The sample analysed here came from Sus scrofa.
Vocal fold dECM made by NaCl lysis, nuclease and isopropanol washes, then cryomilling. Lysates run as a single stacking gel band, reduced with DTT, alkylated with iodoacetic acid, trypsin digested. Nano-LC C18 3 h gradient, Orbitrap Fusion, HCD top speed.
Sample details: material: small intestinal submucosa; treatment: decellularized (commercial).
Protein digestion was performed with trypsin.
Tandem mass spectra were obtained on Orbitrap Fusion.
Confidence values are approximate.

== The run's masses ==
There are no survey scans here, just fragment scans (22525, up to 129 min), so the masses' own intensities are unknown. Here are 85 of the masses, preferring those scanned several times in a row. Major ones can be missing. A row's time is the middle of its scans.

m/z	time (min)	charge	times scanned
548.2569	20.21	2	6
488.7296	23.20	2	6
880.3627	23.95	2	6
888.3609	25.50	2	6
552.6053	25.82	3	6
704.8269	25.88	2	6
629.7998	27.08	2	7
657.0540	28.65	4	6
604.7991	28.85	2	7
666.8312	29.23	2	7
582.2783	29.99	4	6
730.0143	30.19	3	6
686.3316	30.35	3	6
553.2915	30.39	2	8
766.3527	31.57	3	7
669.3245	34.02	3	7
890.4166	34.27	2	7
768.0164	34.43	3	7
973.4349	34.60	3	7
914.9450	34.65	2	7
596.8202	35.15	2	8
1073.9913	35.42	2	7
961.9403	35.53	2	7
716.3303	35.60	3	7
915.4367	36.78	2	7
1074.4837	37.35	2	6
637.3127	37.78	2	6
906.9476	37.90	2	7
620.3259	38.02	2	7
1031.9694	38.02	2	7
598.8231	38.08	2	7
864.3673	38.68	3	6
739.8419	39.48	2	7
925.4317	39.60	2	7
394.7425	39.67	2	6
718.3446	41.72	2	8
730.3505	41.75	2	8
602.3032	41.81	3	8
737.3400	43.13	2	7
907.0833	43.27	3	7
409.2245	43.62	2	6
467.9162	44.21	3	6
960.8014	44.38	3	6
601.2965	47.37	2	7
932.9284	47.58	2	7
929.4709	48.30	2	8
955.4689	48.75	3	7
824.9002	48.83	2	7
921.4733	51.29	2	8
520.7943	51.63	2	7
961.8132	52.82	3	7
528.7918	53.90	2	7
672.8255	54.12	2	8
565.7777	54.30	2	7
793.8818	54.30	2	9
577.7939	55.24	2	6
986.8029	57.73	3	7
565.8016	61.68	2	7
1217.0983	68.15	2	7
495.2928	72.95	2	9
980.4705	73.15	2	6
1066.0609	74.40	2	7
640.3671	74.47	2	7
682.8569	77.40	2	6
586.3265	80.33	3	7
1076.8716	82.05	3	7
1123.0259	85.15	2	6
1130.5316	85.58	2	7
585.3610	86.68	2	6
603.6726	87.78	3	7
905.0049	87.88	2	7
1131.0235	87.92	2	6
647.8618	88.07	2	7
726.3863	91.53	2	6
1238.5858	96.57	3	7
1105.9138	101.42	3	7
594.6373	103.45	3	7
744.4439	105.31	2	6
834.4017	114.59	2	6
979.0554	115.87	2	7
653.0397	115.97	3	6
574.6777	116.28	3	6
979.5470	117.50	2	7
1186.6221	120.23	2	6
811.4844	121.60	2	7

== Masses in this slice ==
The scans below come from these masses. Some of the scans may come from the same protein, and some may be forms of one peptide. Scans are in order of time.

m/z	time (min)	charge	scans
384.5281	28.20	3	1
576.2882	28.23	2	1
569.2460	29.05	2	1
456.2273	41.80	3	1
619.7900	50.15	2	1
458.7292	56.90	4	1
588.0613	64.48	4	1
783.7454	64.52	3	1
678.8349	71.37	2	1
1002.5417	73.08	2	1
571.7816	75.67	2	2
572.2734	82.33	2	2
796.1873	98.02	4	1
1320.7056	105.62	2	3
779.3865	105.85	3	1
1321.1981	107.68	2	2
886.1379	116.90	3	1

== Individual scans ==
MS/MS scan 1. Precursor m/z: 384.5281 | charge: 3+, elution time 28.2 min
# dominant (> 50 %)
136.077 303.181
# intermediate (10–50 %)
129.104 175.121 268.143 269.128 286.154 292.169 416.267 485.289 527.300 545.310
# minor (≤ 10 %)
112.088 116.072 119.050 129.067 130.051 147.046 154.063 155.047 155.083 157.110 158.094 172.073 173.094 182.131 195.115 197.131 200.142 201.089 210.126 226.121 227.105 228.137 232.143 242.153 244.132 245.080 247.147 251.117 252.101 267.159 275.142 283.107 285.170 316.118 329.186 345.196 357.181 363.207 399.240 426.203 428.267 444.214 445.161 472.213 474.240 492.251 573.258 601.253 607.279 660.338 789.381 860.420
Potential peptides:
1) YKAEDEIQR, probability 99%
Assignments: imm. R-NH3 at 112.088, imm. Y at 136.077, y1-H2O at 157.110, y1-NH3 at 158.094, int(AE-CO) at 173.094, y1 at 175.121, int(KA) at 200.142, int(AE) at 201.089, int(IQ) at 242.153, int(ED) at 245.080, b2-NH3 at 275.142, y2-H2O at 285.170, y2-NH3 at 286.154, b2 at 292.169, y2 at 303.181, int(AED) at 316.118, int(KAE) at 329.186, b3-H2O at 345.196, b3 at 363.207, y3-NH3 at 399.240, y3 at 416.267, int(KAED) at 444.214, int(AEDE) at 445.161, b4-H2O at 474.240, b4 at 492.251, y4-H2O at 527.300, y4 at 545.310, b5 at 607.279, y5 at 660.338, y6 at 789.381, y7 at 860.420

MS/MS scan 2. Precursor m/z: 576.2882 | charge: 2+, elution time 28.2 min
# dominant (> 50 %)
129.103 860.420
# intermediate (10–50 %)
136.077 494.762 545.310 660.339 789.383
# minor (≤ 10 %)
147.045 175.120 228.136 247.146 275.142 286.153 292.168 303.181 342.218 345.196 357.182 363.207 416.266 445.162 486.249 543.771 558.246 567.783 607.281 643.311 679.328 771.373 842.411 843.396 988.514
The same neutral mass as scan 1, at another charge and at about the same time. Shared peaks include scan 1's b5, y1, y2, y3, y4, y5, y6 and y7.
Potential peptides:
1) YKAEDEIQR, probability 99%
Assignments: imm. Y at 136.077, y1 at 175.120, b2-NH3 at 275.142, y2-NH3 at 286.153, b2 at 292.168, y2 at 303.181, b3-H2O at 345.196, b3 at 363.207, y3 at 416.266, int(AEDE) at 445.162, y8-NH3 2+ at 486.249, y8 2+ at 494.762, y4 at 545.310, prec-NH3 2+ at 567.783, b5 at 607.281, y5-NH3 at 643.311, y5 at 660.339, y6-H2O at 771.373, y6 at 789.383, y7-H2O at 842.411, y7-NH3 at 843.396, y7 at 860.420, y8 at 988.514

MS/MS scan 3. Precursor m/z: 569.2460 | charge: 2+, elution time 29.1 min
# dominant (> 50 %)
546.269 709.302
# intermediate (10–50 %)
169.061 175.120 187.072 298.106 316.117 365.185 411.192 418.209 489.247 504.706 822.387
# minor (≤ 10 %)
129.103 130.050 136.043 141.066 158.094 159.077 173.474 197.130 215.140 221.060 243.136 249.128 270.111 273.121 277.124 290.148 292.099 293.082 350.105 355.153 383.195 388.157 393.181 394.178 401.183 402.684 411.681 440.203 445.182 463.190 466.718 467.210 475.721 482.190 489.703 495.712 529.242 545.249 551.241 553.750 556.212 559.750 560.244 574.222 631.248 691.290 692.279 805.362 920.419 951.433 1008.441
Potential peptides:
1) EGELM(+31.99)GAQDR, probability 90%
Assignments: y1-NH3 at 158.094, a2 at 159.077, b2-H2O at 169.061, y1 at 175.120, b2 at 187.072, int(EL-CO) at 215.140, int(M(+31.99)G) at 221.060, int(EL) at 243.136, int(LM(+31.99)-CO) at 249.128, y2-NH3 at 273.121, int(LM(+31.99)) at 277.124, y2 at 290.148, int(M(+31.99)GA) at 292.099, b3-H2O at 298.106, b3 at 316.117, y6 2+ at 355.153, y3-NH3 at 401.183, y7-H2O 2+ at 402.684, b4-H2O at 411.192, y3 at 418.209, int(GELM(+31.99)) at 463.190, y8-H2O 2+ at 467.210, y4 at 489.247, y5-NH3 at 529.242, y5 at 546.269, prec-H2O 2+ at 560.244, b5-H2O at 574.222, b6-H2O at 631.248, y6-H2O at 691.290, y6-NH3 at 692.279, y6 at 709.302, y7-NH3 at 805.362, y7 at 822.387, y8 at 951.433, y9 at 1008.441

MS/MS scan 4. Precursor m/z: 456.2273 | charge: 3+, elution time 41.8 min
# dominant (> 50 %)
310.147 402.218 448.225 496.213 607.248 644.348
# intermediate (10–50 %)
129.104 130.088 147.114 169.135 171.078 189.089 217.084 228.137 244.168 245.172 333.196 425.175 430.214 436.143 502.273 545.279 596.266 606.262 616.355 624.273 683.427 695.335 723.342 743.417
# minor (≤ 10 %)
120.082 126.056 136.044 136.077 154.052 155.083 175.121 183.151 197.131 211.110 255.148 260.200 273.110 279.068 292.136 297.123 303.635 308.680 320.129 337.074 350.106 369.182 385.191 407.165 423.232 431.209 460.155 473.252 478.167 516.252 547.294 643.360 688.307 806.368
Potential peptides:
1) KFGDPVVQADM(+31.99)K, probability 90%
Assignments: imm. F at 120.082, y1-H2O at 129.104, y1-NH3 at 130.088, y1 at 147.114, int(PV-CO) at 169.135, int(PV) at 197.131, int(VQ) at 228.137, int(DM(+31.99)) at 279.068, y2-H2O at 292.136, y5-H2O 2+ at 303.635, y2 at 310.147, int(FGD) at 320.129, b3 at 333.196, int(ADM(+31.99)) at 350.106, int(GDPV) at 369.182, y3-H2O at 407.165, y3 at 425.175, b4-H2O at 430.214, b4 at 448.225, int(QADM(+31.99)) at 478.167, y4 at 496.213, b5 at 545.279, y5-H2O at 606.262, y5-NH3 at 607.248, a6 at 616.355, y5 at 624.273, b6 at 644.348, y6 at 723.342, b7 at 743.417

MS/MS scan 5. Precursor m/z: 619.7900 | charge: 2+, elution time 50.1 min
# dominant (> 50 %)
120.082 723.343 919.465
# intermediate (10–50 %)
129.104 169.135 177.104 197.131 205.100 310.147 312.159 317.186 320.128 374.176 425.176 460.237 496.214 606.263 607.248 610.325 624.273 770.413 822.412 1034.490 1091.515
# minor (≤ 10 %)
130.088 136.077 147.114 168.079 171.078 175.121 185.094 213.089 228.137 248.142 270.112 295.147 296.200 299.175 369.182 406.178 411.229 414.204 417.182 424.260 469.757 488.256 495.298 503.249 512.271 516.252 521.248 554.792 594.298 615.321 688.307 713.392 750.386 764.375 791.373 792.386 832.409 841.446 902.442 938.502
Relative to scan 4, the neutral mass is about 128.09 Da lighter. Recurring here: scan 4's y1, y2, y3, y4, y5 and y6. Moved by the same mass: scan 4's b3 to 205.100 (b2 here), b4 to 320.128 (b3 here), b5 to 417.182 (b4 here), b6 to 516.252 (b5 here), b7 to 615.321 (b6 here).
Potential peptides:
1) FGDPVVQADM(+31.99)K, probability 90%
Assignments: imm. F at 120.082, y1-H2O at 129.104, y1-NH3 at 130.088, y1 at 147.114, int(PV-CO) at 169.135, a2 at 177.104, int(DP-CO) at 185.094, int(PV) at 197.131, b2 at 205.100, int(DP) at 213.089, int(VQ) at 228.137, int(GDP) at 270.112, int(PVV) at 296.200, int(VQA) at 299.175, y2 at 310.147, int(DPV) at 312.159, b3 at 320.128, int(GDPV) at 369.182, int(DPVV) at 411.229, int(VQAD) at 414.204, b4 at 417.182, int(PVVQ) at 424.260, y3 at 425.176, y8 2+ at 460.237, a5 at 488.256, int(PVVQA) at 495.298, y4 at 496.214, b5 at 516.252, y5-H2O at 606.263, y5-NH3 at 607.248, int(PVVQAD) at 610.325, b6 at 615.321, y5 at 624.273, y6 at 723.343, y7 at 822.412, y8-NH3 at 902.442, y8 at 919.465, y9 at 1034.490, y10 at 1091.515

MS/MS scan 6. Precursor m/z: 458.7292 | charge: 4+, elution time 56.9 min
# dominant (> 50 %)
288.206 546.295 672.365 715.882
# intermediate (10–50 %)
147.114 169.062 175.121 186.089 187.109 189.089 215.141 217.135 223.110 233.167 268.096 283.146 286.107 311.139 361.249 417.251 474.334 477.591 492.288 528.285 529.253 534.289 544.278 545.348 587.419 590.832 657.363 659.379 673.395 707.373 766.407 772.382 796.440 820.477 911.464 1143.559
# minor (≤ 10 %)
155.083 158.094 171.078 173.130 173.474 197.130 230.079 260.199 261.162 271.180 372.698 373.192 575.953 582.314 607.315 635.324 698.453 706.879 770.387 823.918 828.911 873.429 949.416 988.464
Potential peptides:
1) ANDTSYIRDHIEEIR, probability 99%
Assignments: a2 at 158.094, b2-NH3 at 169.062, int(TS-H2O) at 171.078, y1 at 175.121, b2 at 186.089, int(TS) at 189.089, int(ND) at 230.079, y2-NH3 at 271.180, y2 at 288.206, y3 at 417.251, y11 3+ at 477.591, y4-H2O at 528.285, y8 2+ at 534.289, y4 at 546.295, y9-NH3 2+ at 582.314, y9 2+ at 590.832, y5 at 659.379, y10 2+ at 672.365, y11-H2O 2+ at 706.879, y11-NH3 2+ at 707.373, y11 2+ at 715.882, y12 2+ at 766.407, y6 at 796.440, y13 2+ at 823.918, y7 at 911.464

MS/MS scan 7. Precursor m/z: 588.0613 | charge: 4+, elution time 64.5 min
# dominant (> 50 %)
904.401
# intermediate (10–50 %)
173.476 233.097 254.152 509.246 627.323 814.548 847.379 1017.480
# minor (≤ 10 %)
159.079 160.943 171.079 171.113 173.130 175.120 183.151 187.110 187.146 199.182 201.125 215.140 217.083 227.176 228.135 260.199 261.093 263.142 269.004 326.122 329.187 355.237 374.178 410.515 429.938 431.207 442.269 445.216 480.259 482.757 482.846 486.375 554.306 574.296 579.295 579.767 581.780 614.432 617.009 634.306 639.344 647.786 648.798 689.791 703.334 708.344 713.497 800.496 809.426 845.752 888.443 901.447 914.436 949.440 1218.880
Potential peptides:
1) M(+31.99)PLATSTDHGHNLQTVQLLIK, probability 90%
Assignments: y3 2+ at 187.146, a2 at 233.097, y2 at 260.199, b2 at 261.093, b3 at 374.178, b4 at 445.216, y4 at 486.375, y5 at 614.432, b12 2+ at 647.786, y6 at 713.497, y7 at 814.548

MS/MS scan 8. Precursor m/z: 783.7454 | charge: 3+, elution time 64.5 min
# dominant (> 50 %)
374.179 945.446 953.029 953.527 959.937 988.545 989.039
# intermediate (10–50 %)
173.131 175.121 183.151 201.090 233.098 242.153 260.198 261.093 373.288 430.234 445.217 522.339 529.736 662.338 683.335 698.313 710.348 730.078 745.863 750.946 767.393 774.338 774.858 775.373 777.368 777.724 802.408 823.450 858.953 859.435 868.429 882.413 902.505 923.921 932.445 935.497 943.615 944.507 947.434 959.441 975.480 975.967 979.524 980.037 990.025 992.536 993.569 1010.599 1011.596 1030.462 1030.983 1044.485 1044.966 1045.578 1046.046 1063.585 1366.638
Potential peptides:
1) M(+31.99)PLATSTDHGHNLQTVQLLIK, probability 40%
2) something unlisted, probability 60%
Assignments: a2 at 233.098, y2 at 260.198, b2 at 261.093, y3 at 373.288, b3 at 374.179, b4 at 445.217, y13 2+ at 750.946, b16 2+ at 868.429, y16 2+ at 902.505, b17-NH3 2+ at 923.921, b17 2+ at 932.445, y17-NH3 2+ at 944.507, y17 2+ at 953.029, y17 2+ 13C at 953.527, y18-H2O 2+ at 979.524, y18-NH3 2+ at 980.037, y18 2+ at 988.545, y18 2+ 13C at 989.039

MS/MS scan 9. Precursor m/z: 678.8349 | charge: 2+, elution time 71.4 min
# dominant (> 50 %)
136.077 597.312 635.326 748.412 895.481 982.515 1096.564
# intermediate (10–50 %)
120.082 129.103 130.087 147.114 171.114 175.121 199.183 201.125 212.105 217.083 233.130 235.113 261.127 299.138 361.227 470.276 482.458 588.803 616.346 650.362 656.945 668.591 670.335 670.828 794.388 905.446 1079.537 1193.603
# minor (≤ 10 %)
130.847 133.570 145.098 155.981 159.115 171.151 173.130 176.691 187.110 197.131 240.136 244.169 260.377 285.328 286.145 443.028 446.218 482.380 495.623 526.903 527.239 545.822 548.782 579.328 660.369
Potential peptides:
1) YPNSFIC(+58.01)LK(+58.01)R, probability 75%
2) something unlisted, probability 25%
Assignments: imm. F at 120.082, imm. Y at 136.077, y1 at 175.121, int(PN) at 212.105, a2 at 233.130, b2 at 261.127, int(PNS) at 299.138, y2 at 361.227, y8 2+ at 548.782, y9 2+ at 597.312, y4 at 635.326, prec-NH3 2+ at 670.335, y5 at 748.412, y6 at 895.481, y7 at 982.515, y8-NH3 at 1079.537, y8 at 1096.564, y9 at 1193.603

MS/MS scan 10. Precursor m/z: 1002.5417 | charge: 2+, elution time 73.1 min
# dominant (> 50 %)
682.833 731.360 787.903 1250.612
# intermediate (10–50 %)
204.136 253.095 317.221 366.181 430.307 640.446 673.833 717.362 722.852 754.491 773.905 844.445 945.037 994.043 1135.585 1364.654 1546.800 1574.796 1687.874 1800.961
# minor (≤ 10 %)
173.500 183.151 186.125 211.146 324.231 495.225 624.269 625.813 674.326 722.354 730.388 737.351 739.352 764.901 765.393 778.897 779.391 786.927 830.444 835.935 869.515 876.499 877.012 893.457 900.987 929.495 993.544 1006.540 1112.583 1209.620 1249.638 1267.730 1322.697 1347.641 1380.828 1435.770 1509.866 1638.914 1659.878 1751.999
Potential peptides:
1) DHIEEIRLEDNPIILGK, probability 99%
Assignments: int(PI-CO) at 183.151, y2-H2O at 186.125, y2 at 204.136, int(PI) at 211.146, b2 at 253.095, y3 at 317.221, int(PII) at 324.231, b3 at 366.181, y4 at 430.307, b4 at 495.225, b5 at 624.269, b10 2+ at 625.813, y6 at 640.446, b11-H2O 2+ at 673.833, b11-NH3 2+ at 674.326, b11 2+ at 682.833, b12-H2O 2+ at 722.354, b12-NH3 2+ at 722.852, b12 2+ at 731.360, b6 at 737.351, y7 at 754.491, b13-H2O 2+ at 778.897, b13-NH3 2+ at 779.391, b13 2+ at 787.903, b14-NH3 2+ at 835.935, b14 2+ at 844.445, y8 at 869.515, y15 2+ at 876.499, b7 at 893.457, b15 2+ at 900.987, b16 2+ at 929.495, y16 2+ at 945.037, prec-H2O 2+ at 993.544, prec-NH3 2+ at 994.043, b8 at 1006.540, b9 at 1135.585, b10 at 1250.612, b11-NH3 at 1347.641, b11 at 1364.654, y12 at 1380.828, y13 at 1509.866, a13 at 1546.800, b13 at 1574.796, y14 at 1638.914, a14 at 1659.878, b14 at 1687.874, y15 at 1751.999, b15 at 1800.961

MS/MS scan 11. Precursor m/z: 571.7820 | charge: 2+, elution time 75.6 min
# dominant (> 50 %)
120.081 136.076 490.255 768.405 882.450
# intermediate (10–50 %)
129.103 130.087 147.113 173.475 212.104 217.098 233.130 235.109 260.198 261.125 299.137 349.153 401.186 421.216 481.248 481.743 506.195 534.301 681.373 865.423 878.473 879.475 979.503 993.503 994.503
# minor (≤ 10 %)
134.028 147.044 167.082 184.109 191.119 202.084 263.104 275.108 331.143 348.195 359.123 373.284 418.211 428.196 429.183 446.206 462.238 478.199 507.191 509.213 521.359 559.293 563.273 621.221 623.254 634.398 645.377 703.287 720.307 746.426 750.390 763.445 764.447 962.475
Potential peptides:
1) YPNSFIC(+58.01)LK, probability 99%
Assignments: imm. F at 120.081, y1-H2O at 129.103, y1-NH3 at 130.087, imm. Y at 136.076, y1 at 147.113, int(PN-CO) at 184.109, int(NS) at 202.084, int(PN) at 212.104, int(SF-H2O) at 217.098, a2 at 233.130, int(SF) at 235.109, y2 at 260.198, b2 at 261.125, int(IC(+58.01)) at 275.108, int(PNS) at 299.137, int(NSF-H2O) at 331.143, int(SFI) at 348.195, int(NSF) at 349.153, y3 at 421.216, int(PNSF) at 446.206, int(NSFI) at 462.238, y8-H2O 2+ at 481.248, y8-NH3 2+ at 481.743, y8 2+ at 490.255, int(SFIC(+58.01)) at 509.213, y4 at 534.301, int(PNSFI) at 559.293, prec-NH3 2+ at 563.273, y5 at 681.373, int(PNSFIC(+58.01)) at 720.307, y6-H2O at 750.390, y6 at 768.405, y7-NH3 at 865.423, y7 at 882.450, y8-NH3 at 962.475, y8 at 979.503
Likely co-fragmented peptide: FDDENFILK/2 at m/z 570.78, with b2 at 263.104, y3 at 373.284, b5 at 621.221, y5 at 634.398, y6 at 763.445, y7 at 878.473, y8 at 993.503

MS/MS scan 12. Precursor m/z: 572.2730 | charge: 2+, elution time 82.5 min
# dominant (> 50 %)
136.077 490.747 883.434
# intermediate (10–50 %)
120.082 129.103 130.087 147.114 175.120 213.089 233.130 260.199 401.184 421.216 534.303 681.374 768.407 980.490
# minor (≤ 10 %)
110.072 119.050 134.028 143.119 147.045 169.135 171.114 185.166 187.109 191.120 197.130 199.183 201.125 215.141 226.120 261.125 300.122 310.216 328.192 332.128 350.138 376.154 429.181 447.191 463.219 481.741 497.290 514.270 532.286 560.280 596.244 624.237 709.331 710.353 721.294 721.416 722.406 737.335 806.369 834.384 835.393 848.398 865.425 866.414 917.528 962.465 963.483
Relative to scan 11, the neutral mass is about 0.98 Da heavier. Shared peaks include that scan's b2, y1, y2, y3, y4, y5 and y6. Moved by the same mass, divided by the ion's charge: scan 11's y7 to 883.434, y8 to 980.490, y8 2+ to 490.747.
Potential peptides:
1) YPN(+0.98)SFIC(+58.01)LK, probability 99%
Assignments: imm. F at 120.082, y1-H2O at 129.103, y1-NH3 at 130.087, imm. Y at 136.077, y1 at 147.114, int(PN(+0.98)) at 213.089, a2 at 233.130, y2 at 260.199, b2 at 261.125, int(PN(+0.98)S) at 300.122, int(N(+0.98)SF-H2O) at 332.128, int(N(+0.98)SF) at 350.138, b3 at 376.154, y3 at 421.216, int(PN(+0.98)SF) at 447.191, y8-H2O 2+ at 481.741, y8 2+ at 490.747, y4 at 534.303, int(PN(+0.98)SFI) at 560.280, y5 at 681.374, int(PN(+0.98)SFIC(+58.01)) at 721.294, y6 at 768.407, y7-H2O at 865.425, y7-NH3 at 866.414, y7 at 883.434, y8-H2O at 962.465, y8 at 980.490

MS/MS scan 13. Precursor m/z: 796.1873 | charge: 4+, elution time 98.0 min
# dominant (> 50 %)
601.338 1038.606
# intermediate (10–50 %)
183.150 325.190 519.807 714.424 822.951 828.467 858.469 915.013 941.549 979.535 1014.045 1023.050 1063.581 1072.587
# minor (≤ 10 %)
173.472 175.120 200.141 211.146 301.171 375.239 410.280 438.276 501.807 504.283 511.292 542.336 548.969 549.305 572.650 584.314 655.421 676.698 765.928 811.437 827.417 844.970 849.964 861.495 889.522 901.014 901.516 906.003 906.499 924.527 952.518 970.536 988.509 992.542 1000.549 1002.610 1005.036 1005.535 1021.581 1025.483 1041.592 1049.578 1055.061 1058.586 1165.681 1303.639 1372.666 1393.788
Potential peptides:
1) K(+58.01)LNKLSFLYLDHNALESVPLNLPESLR, probability 40%
2) KLNK(+58.01)LSFLYLDHNALESVPLNLPESLR, probability 35%
3) something unlisted, probability 25%
Assignments for the leading candidate: y1 at 175.120, int(PL-CO) at 183.150, int(PL) at 211.146, y5 2+ at 301.171, int(PLN) at 325.190, y3 at 375.239, int(PLNL) at 438.276, b8 2+ at 501.807, y4 at 504.283, y9-NH3 2+ at 511.292, y9 2+ at 519.807, b4 at 542.336, b13 3+ at 548.969, b13 3+ 13C at 549.305, b14 3+ at 572.650, y5-NH3 at 584.314, y5 at 601.338, b5 at 655.421, y6 at 714.424, b12 2+ at 765.928, y7-NH3 at 811.437, b13 2+ at 822.951, y7 at 828.467, b14-NH3 2+ at 849.964, b14 2+ at 858.469, b7 at 889.522, b15-H2O 2+ at 906.003, b15-NH3 2+ at 906.499, b15 2+ at 915.013, y8-NH3 at 924.527, y8 at 941.549, b16-H2O 2+ at 970.536, b16 2+ at 979.535, b8 at 1002.610, b17-H2O 2+ at 1014.045, y9-NH3 at 1021.581, b17 2+ at 1023.050, y9 at 1038.606, b18-H2O 2+ at 1063.581, b18 2+ at 1072.587, b9 at 1165.681, b11 at 1393.788

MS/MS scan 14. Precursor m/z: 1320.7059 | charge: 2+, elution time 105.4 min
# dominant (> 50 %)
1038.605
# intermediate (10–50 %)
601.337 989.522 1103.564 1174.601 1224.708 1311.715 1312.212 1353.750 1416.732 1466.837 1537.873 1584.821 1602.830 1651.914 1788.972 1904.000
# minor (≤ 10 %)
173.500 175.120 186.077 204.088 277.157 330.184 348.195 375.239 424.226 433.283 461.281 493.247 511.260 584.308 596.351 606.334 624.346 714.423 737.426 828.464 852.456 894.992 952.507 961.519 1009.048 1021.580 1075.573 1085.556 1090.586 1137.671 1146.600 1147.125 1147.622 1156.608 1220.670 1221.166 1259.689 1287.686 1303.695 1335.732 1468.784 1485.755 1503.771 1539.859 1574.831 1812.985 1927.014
Potential peptides:
1) LSFLYLDHNALESVPLNLPESLR, probability 99%
Assignments: y1 at 175.120, int(LY) at 277.157, b3-H2O at 330.184, b3 at 348.195, y3 at 375.239, int(FLY) at 424.226, a4 at 433.283, b4 at 461.281, int(SFLY) at 511.260, y5-NH3 at 584.308, a5 at 596.351, y5 at 601.337, b5-H2O at 606.334, b5 at 624.346, y6 at 714.423, b6 at 737.426, y7 at 828.464, b7 at 852.456, y16 2+ at 894.992, y17 2+ at 952.507, a8 at 961.519, b8 at 989.522, y18 2+ at 1009.048, y9-NH3 at 1021.580, y9 at 1038.605, a9 at 1075.573, b9-H2O at 1085.556, y19 2+ at 1090.586, b9 at 1103.564, y10 at 1137.671, a10 at 1146.600, y20 2+ at 1147.125, y20 2+ 13C at 1147.622, b10 at 1174.601, y21 2+ at 1220.670, y21 2+ 13C at 1221.166, y11 at 1224.708, a11 at 1259.689, b11 at 1287.686, prec-H2O 2+ at 1311.715, prec-NH3 2+ at 1312.212, y12-H2O at 1335.732, y12 at 1353.750, b12 at 1416.732, y13 at 1466.837, b13-H2O at 1485.755, b13 at 1503.771, y14 at 1537.873, a14 at 1574.831, b14-H2O at 1584.821, b14 at 1602.830, y15 at 1651.914, y16 at 1788.972, b16 at 1812.985, y17 at 1904.000, b17 at 1927.014

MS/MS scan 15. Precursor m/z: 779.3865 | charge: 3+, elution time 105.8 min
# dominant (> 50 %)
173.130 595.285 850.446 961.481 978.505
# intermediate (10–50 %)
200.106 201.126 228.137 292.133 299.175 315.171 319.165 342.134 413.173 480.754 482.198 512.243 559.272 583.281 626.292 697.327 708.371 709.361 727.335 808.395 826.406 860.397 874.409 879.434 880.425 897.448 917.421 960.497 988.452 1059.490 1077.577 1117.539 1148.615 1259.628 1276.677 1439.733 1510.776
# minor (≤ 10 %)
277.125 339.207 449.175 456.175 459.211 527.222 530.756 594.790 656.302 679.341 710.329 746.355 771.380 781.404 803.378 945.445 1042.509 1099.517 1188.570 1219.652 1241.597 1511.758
Potential peptides:
1) SINPDEAVAYGAAVQAAILM(+31.99)GDK, probability 90%
Assignments: a2 at 173.130, int(QA) at 200.106, b2 at 201.126, int(IN) at 228.137, int(LM(+31.99)) at 277.125, int(AYG) at 292.133, int(AVQ) at 299.175, b3 at 315.171, y3 at 319.165, int(PDE) at 342.134, int(PDEA) at 413.173, int(LM(+31.99)GD) at 449.175, y9-H2O 2+ at 480.754, y4 at 482.198, int(PDEAV) at 512.243, int(PDEAVA) at 583.281, y5 at 595.285, b6 at 656.302, y6 at 708.371, b7 at 727.335, b8-H2O at 808.395, b8 at 826.406, y8 at 850.446, b9-H2O at 879.434, b9-NH3 at 880.425, b9 at 897.448, y9-H2O at 960.497, y9-NH3 at 961.481, y9 at 978.505, y10 at 1077.577, b11-H2O at 1099.517, b11 at 1117.539, y11 at 1148.615, b12 at 1188.570, y12 at 1219.652, b13-H2O at 1241.597, y13 at 1276.677, y14 at 1439.733, y15 at 1510.776

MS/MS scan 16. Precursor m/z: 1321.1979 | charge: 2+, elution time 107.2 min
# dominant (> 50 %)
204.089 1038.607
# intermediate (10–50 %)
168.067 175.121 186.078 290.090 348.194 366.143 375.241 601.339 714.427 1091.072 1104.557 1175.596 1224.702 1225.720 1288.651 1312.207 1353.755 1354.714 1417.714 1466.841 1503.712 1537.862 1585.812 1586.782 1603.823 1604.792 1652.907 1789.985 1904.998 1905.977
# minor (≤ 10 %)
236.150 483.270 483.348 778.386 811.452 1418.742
Compared with scan 14, the neutral mass is about 0.98 Da heavier. Recurring here: that scan's y3, y5, y6, y9, y11, y12, y13 and y14. Moved by the same mass: that scan's b9 to 1104.557, b10 to 1175.596, b12 to 1417.714, b14 to 1603.823, y15 to 1652.907.
Potential peptides:
1) LSFLYLDHN(+0.98)ALESVPLNLPESLR, probability 99%
Assignments: y1 at 175.121, b3 at 348.194, y3 at 375.241, y5 at 601.339, y6 at 714.427, y7-NH3 at 811.452, y9 at 1038.607, y19 2+ at 1091.072, b9 at 1104.557, b10 at 1175.596, y11 at 1224.702, prec-H2O 2+ at 1312.207, y12 at 1353.755, b12 at 1417.714, y13 at 1466.841, y14 at 1537.862, b14-H2O at 1585.812, b14-NH3 at 1586.782, b14 at 1603.823, y15 at 1652.907, y16 at 1789.985, y17 at 1904.998

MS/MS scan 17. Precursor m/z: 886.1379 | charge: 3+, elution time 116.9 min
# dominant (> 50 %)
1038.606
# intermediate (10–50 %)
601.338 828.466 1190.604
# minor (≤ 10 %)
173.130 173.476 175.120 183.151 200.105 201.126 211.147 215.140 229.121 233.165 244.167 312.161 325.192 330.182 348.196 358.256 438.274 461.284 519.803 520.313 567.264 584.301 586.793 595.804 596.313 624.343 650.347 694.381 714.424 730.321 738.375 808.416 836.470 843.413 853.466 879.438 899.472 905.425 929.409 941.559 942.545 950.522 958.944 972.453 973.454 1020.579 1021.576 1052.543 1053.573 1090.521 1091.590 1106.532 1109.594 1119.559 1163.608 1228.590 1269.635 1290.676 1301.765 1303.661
Relative to scan 14, this peptide measures about 15.99 Da heavier. The peaks in common include scan 14's b3, b4, b5, y1, y5, y6, y7 and y9. Shifted by that mass: scan 14's b9 to 1119.559, b10 to 1190.604, b11 to 1303.661.
Potential peptides:
1) LSFLYLDH(+15.99)NALESVPLNLPESLR, probability 70%
2) something unlisted, probability 30%
Assignments: a2 at 173.130, y1 at 175.120, int(PL-CO) at 183.151, b2 at 201.126, int(PL) at 211.147, int(LD) at 229.121, int(PLN) at 325.192, b3-H2O at 330.182, b3 at 348.196, int(PLNL) at 438.274, b4 at 461.284, y9 2+ at 519.803, y5-NH3 at 584.301, b10-H2O 2+ at 586.793, b10 2+ at 595.804, y5 at 601.338, b5 at 624.343, y6 at 714.424, y7 at 828.466, y8 at 941.559, y9-H2O at 1020.579, y9-NH3 at 1021.576, y9 at 1038.606, b9 at 1119.559, b10 at 1190.604, b11 at 1303.661

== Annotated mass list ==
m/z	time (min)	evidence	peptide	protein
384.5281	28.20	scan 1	YKAEDEIQR	HSPA1B (or a close relative)
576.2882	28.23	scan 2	YKAEDEIQR	HSPA1B (or a close relative)
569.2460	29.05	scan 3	EGELM(+31.99)GAQDR	Lamin-B2 (A0A8D1BXB3)
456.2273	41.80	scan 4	KFGDPVVQADM(+31.99)K	HSPA1B
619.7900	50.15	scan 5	FGDPVVQADM(+31.99)K	HSPA1B
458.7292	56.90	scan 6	ANDTSYIRDHIEEIR	OGN
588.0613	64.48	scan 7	M(+31.99)PLATSTDHGHNLQTVQLLIK	Spectrin beta chain (A0A480YNX2)
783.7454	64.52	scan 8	M(+31.99)PLATSTDHGHNLQTVQLLIK (only a guess)	Spectrin beta chain (A0A480YNX2), if the peptide is right
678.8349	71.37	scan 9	YPNSFIC(+58.01)LK(+58.01)R (uncertain)	OGN, if the peptide is right
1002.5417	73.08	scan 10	DHIEEIRLEDNPIILGK	OGN
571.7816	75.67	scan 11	YPNSFIC(+58.01)LK	OGN
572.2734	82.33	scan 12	YPN(+0.98)SFIC(+58.01)LK	OGN
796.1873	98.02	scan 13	K(+58.01)LNKLSFLYLDHNALESVPLNLPESLR (only a guess)	OGN, if the peptide is right
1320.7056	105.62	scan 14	LSFLYLDHNALESVPLNLPESLR	OGN
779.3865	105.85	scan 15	SINPDEAVAYGAAVQAAILM(+31.99)GDK	HSPA1B (or a close relative)
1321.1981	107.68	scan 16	LSFLYLDHN(+0.98)ALESVPLNLPESLR	OGN
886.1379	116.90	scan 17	LSFLYLDH(+15.99)NALESVPLNLPESLR (uncertain)	OGN, if the peptide is right

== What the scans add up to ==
- Scans 1, 2, 4, 5 and 15: 4 peptides of Heat shock 70 kDa protein 1B (HSPA1B, Q6S4N2). These scans cover residues 77-88, 362-384 and 525-533 of its 641 residues. 2 of the peptides could also come from a close relative.
- Scans 6, 10, 11, 12, 14 and 16: 4 peptides of Mimecan (OGN, A0A8D0X3E2). These scans cover residues 215-237 and 257-290 of its 298 residues. Scans 9, 13 and 17 may belong here too.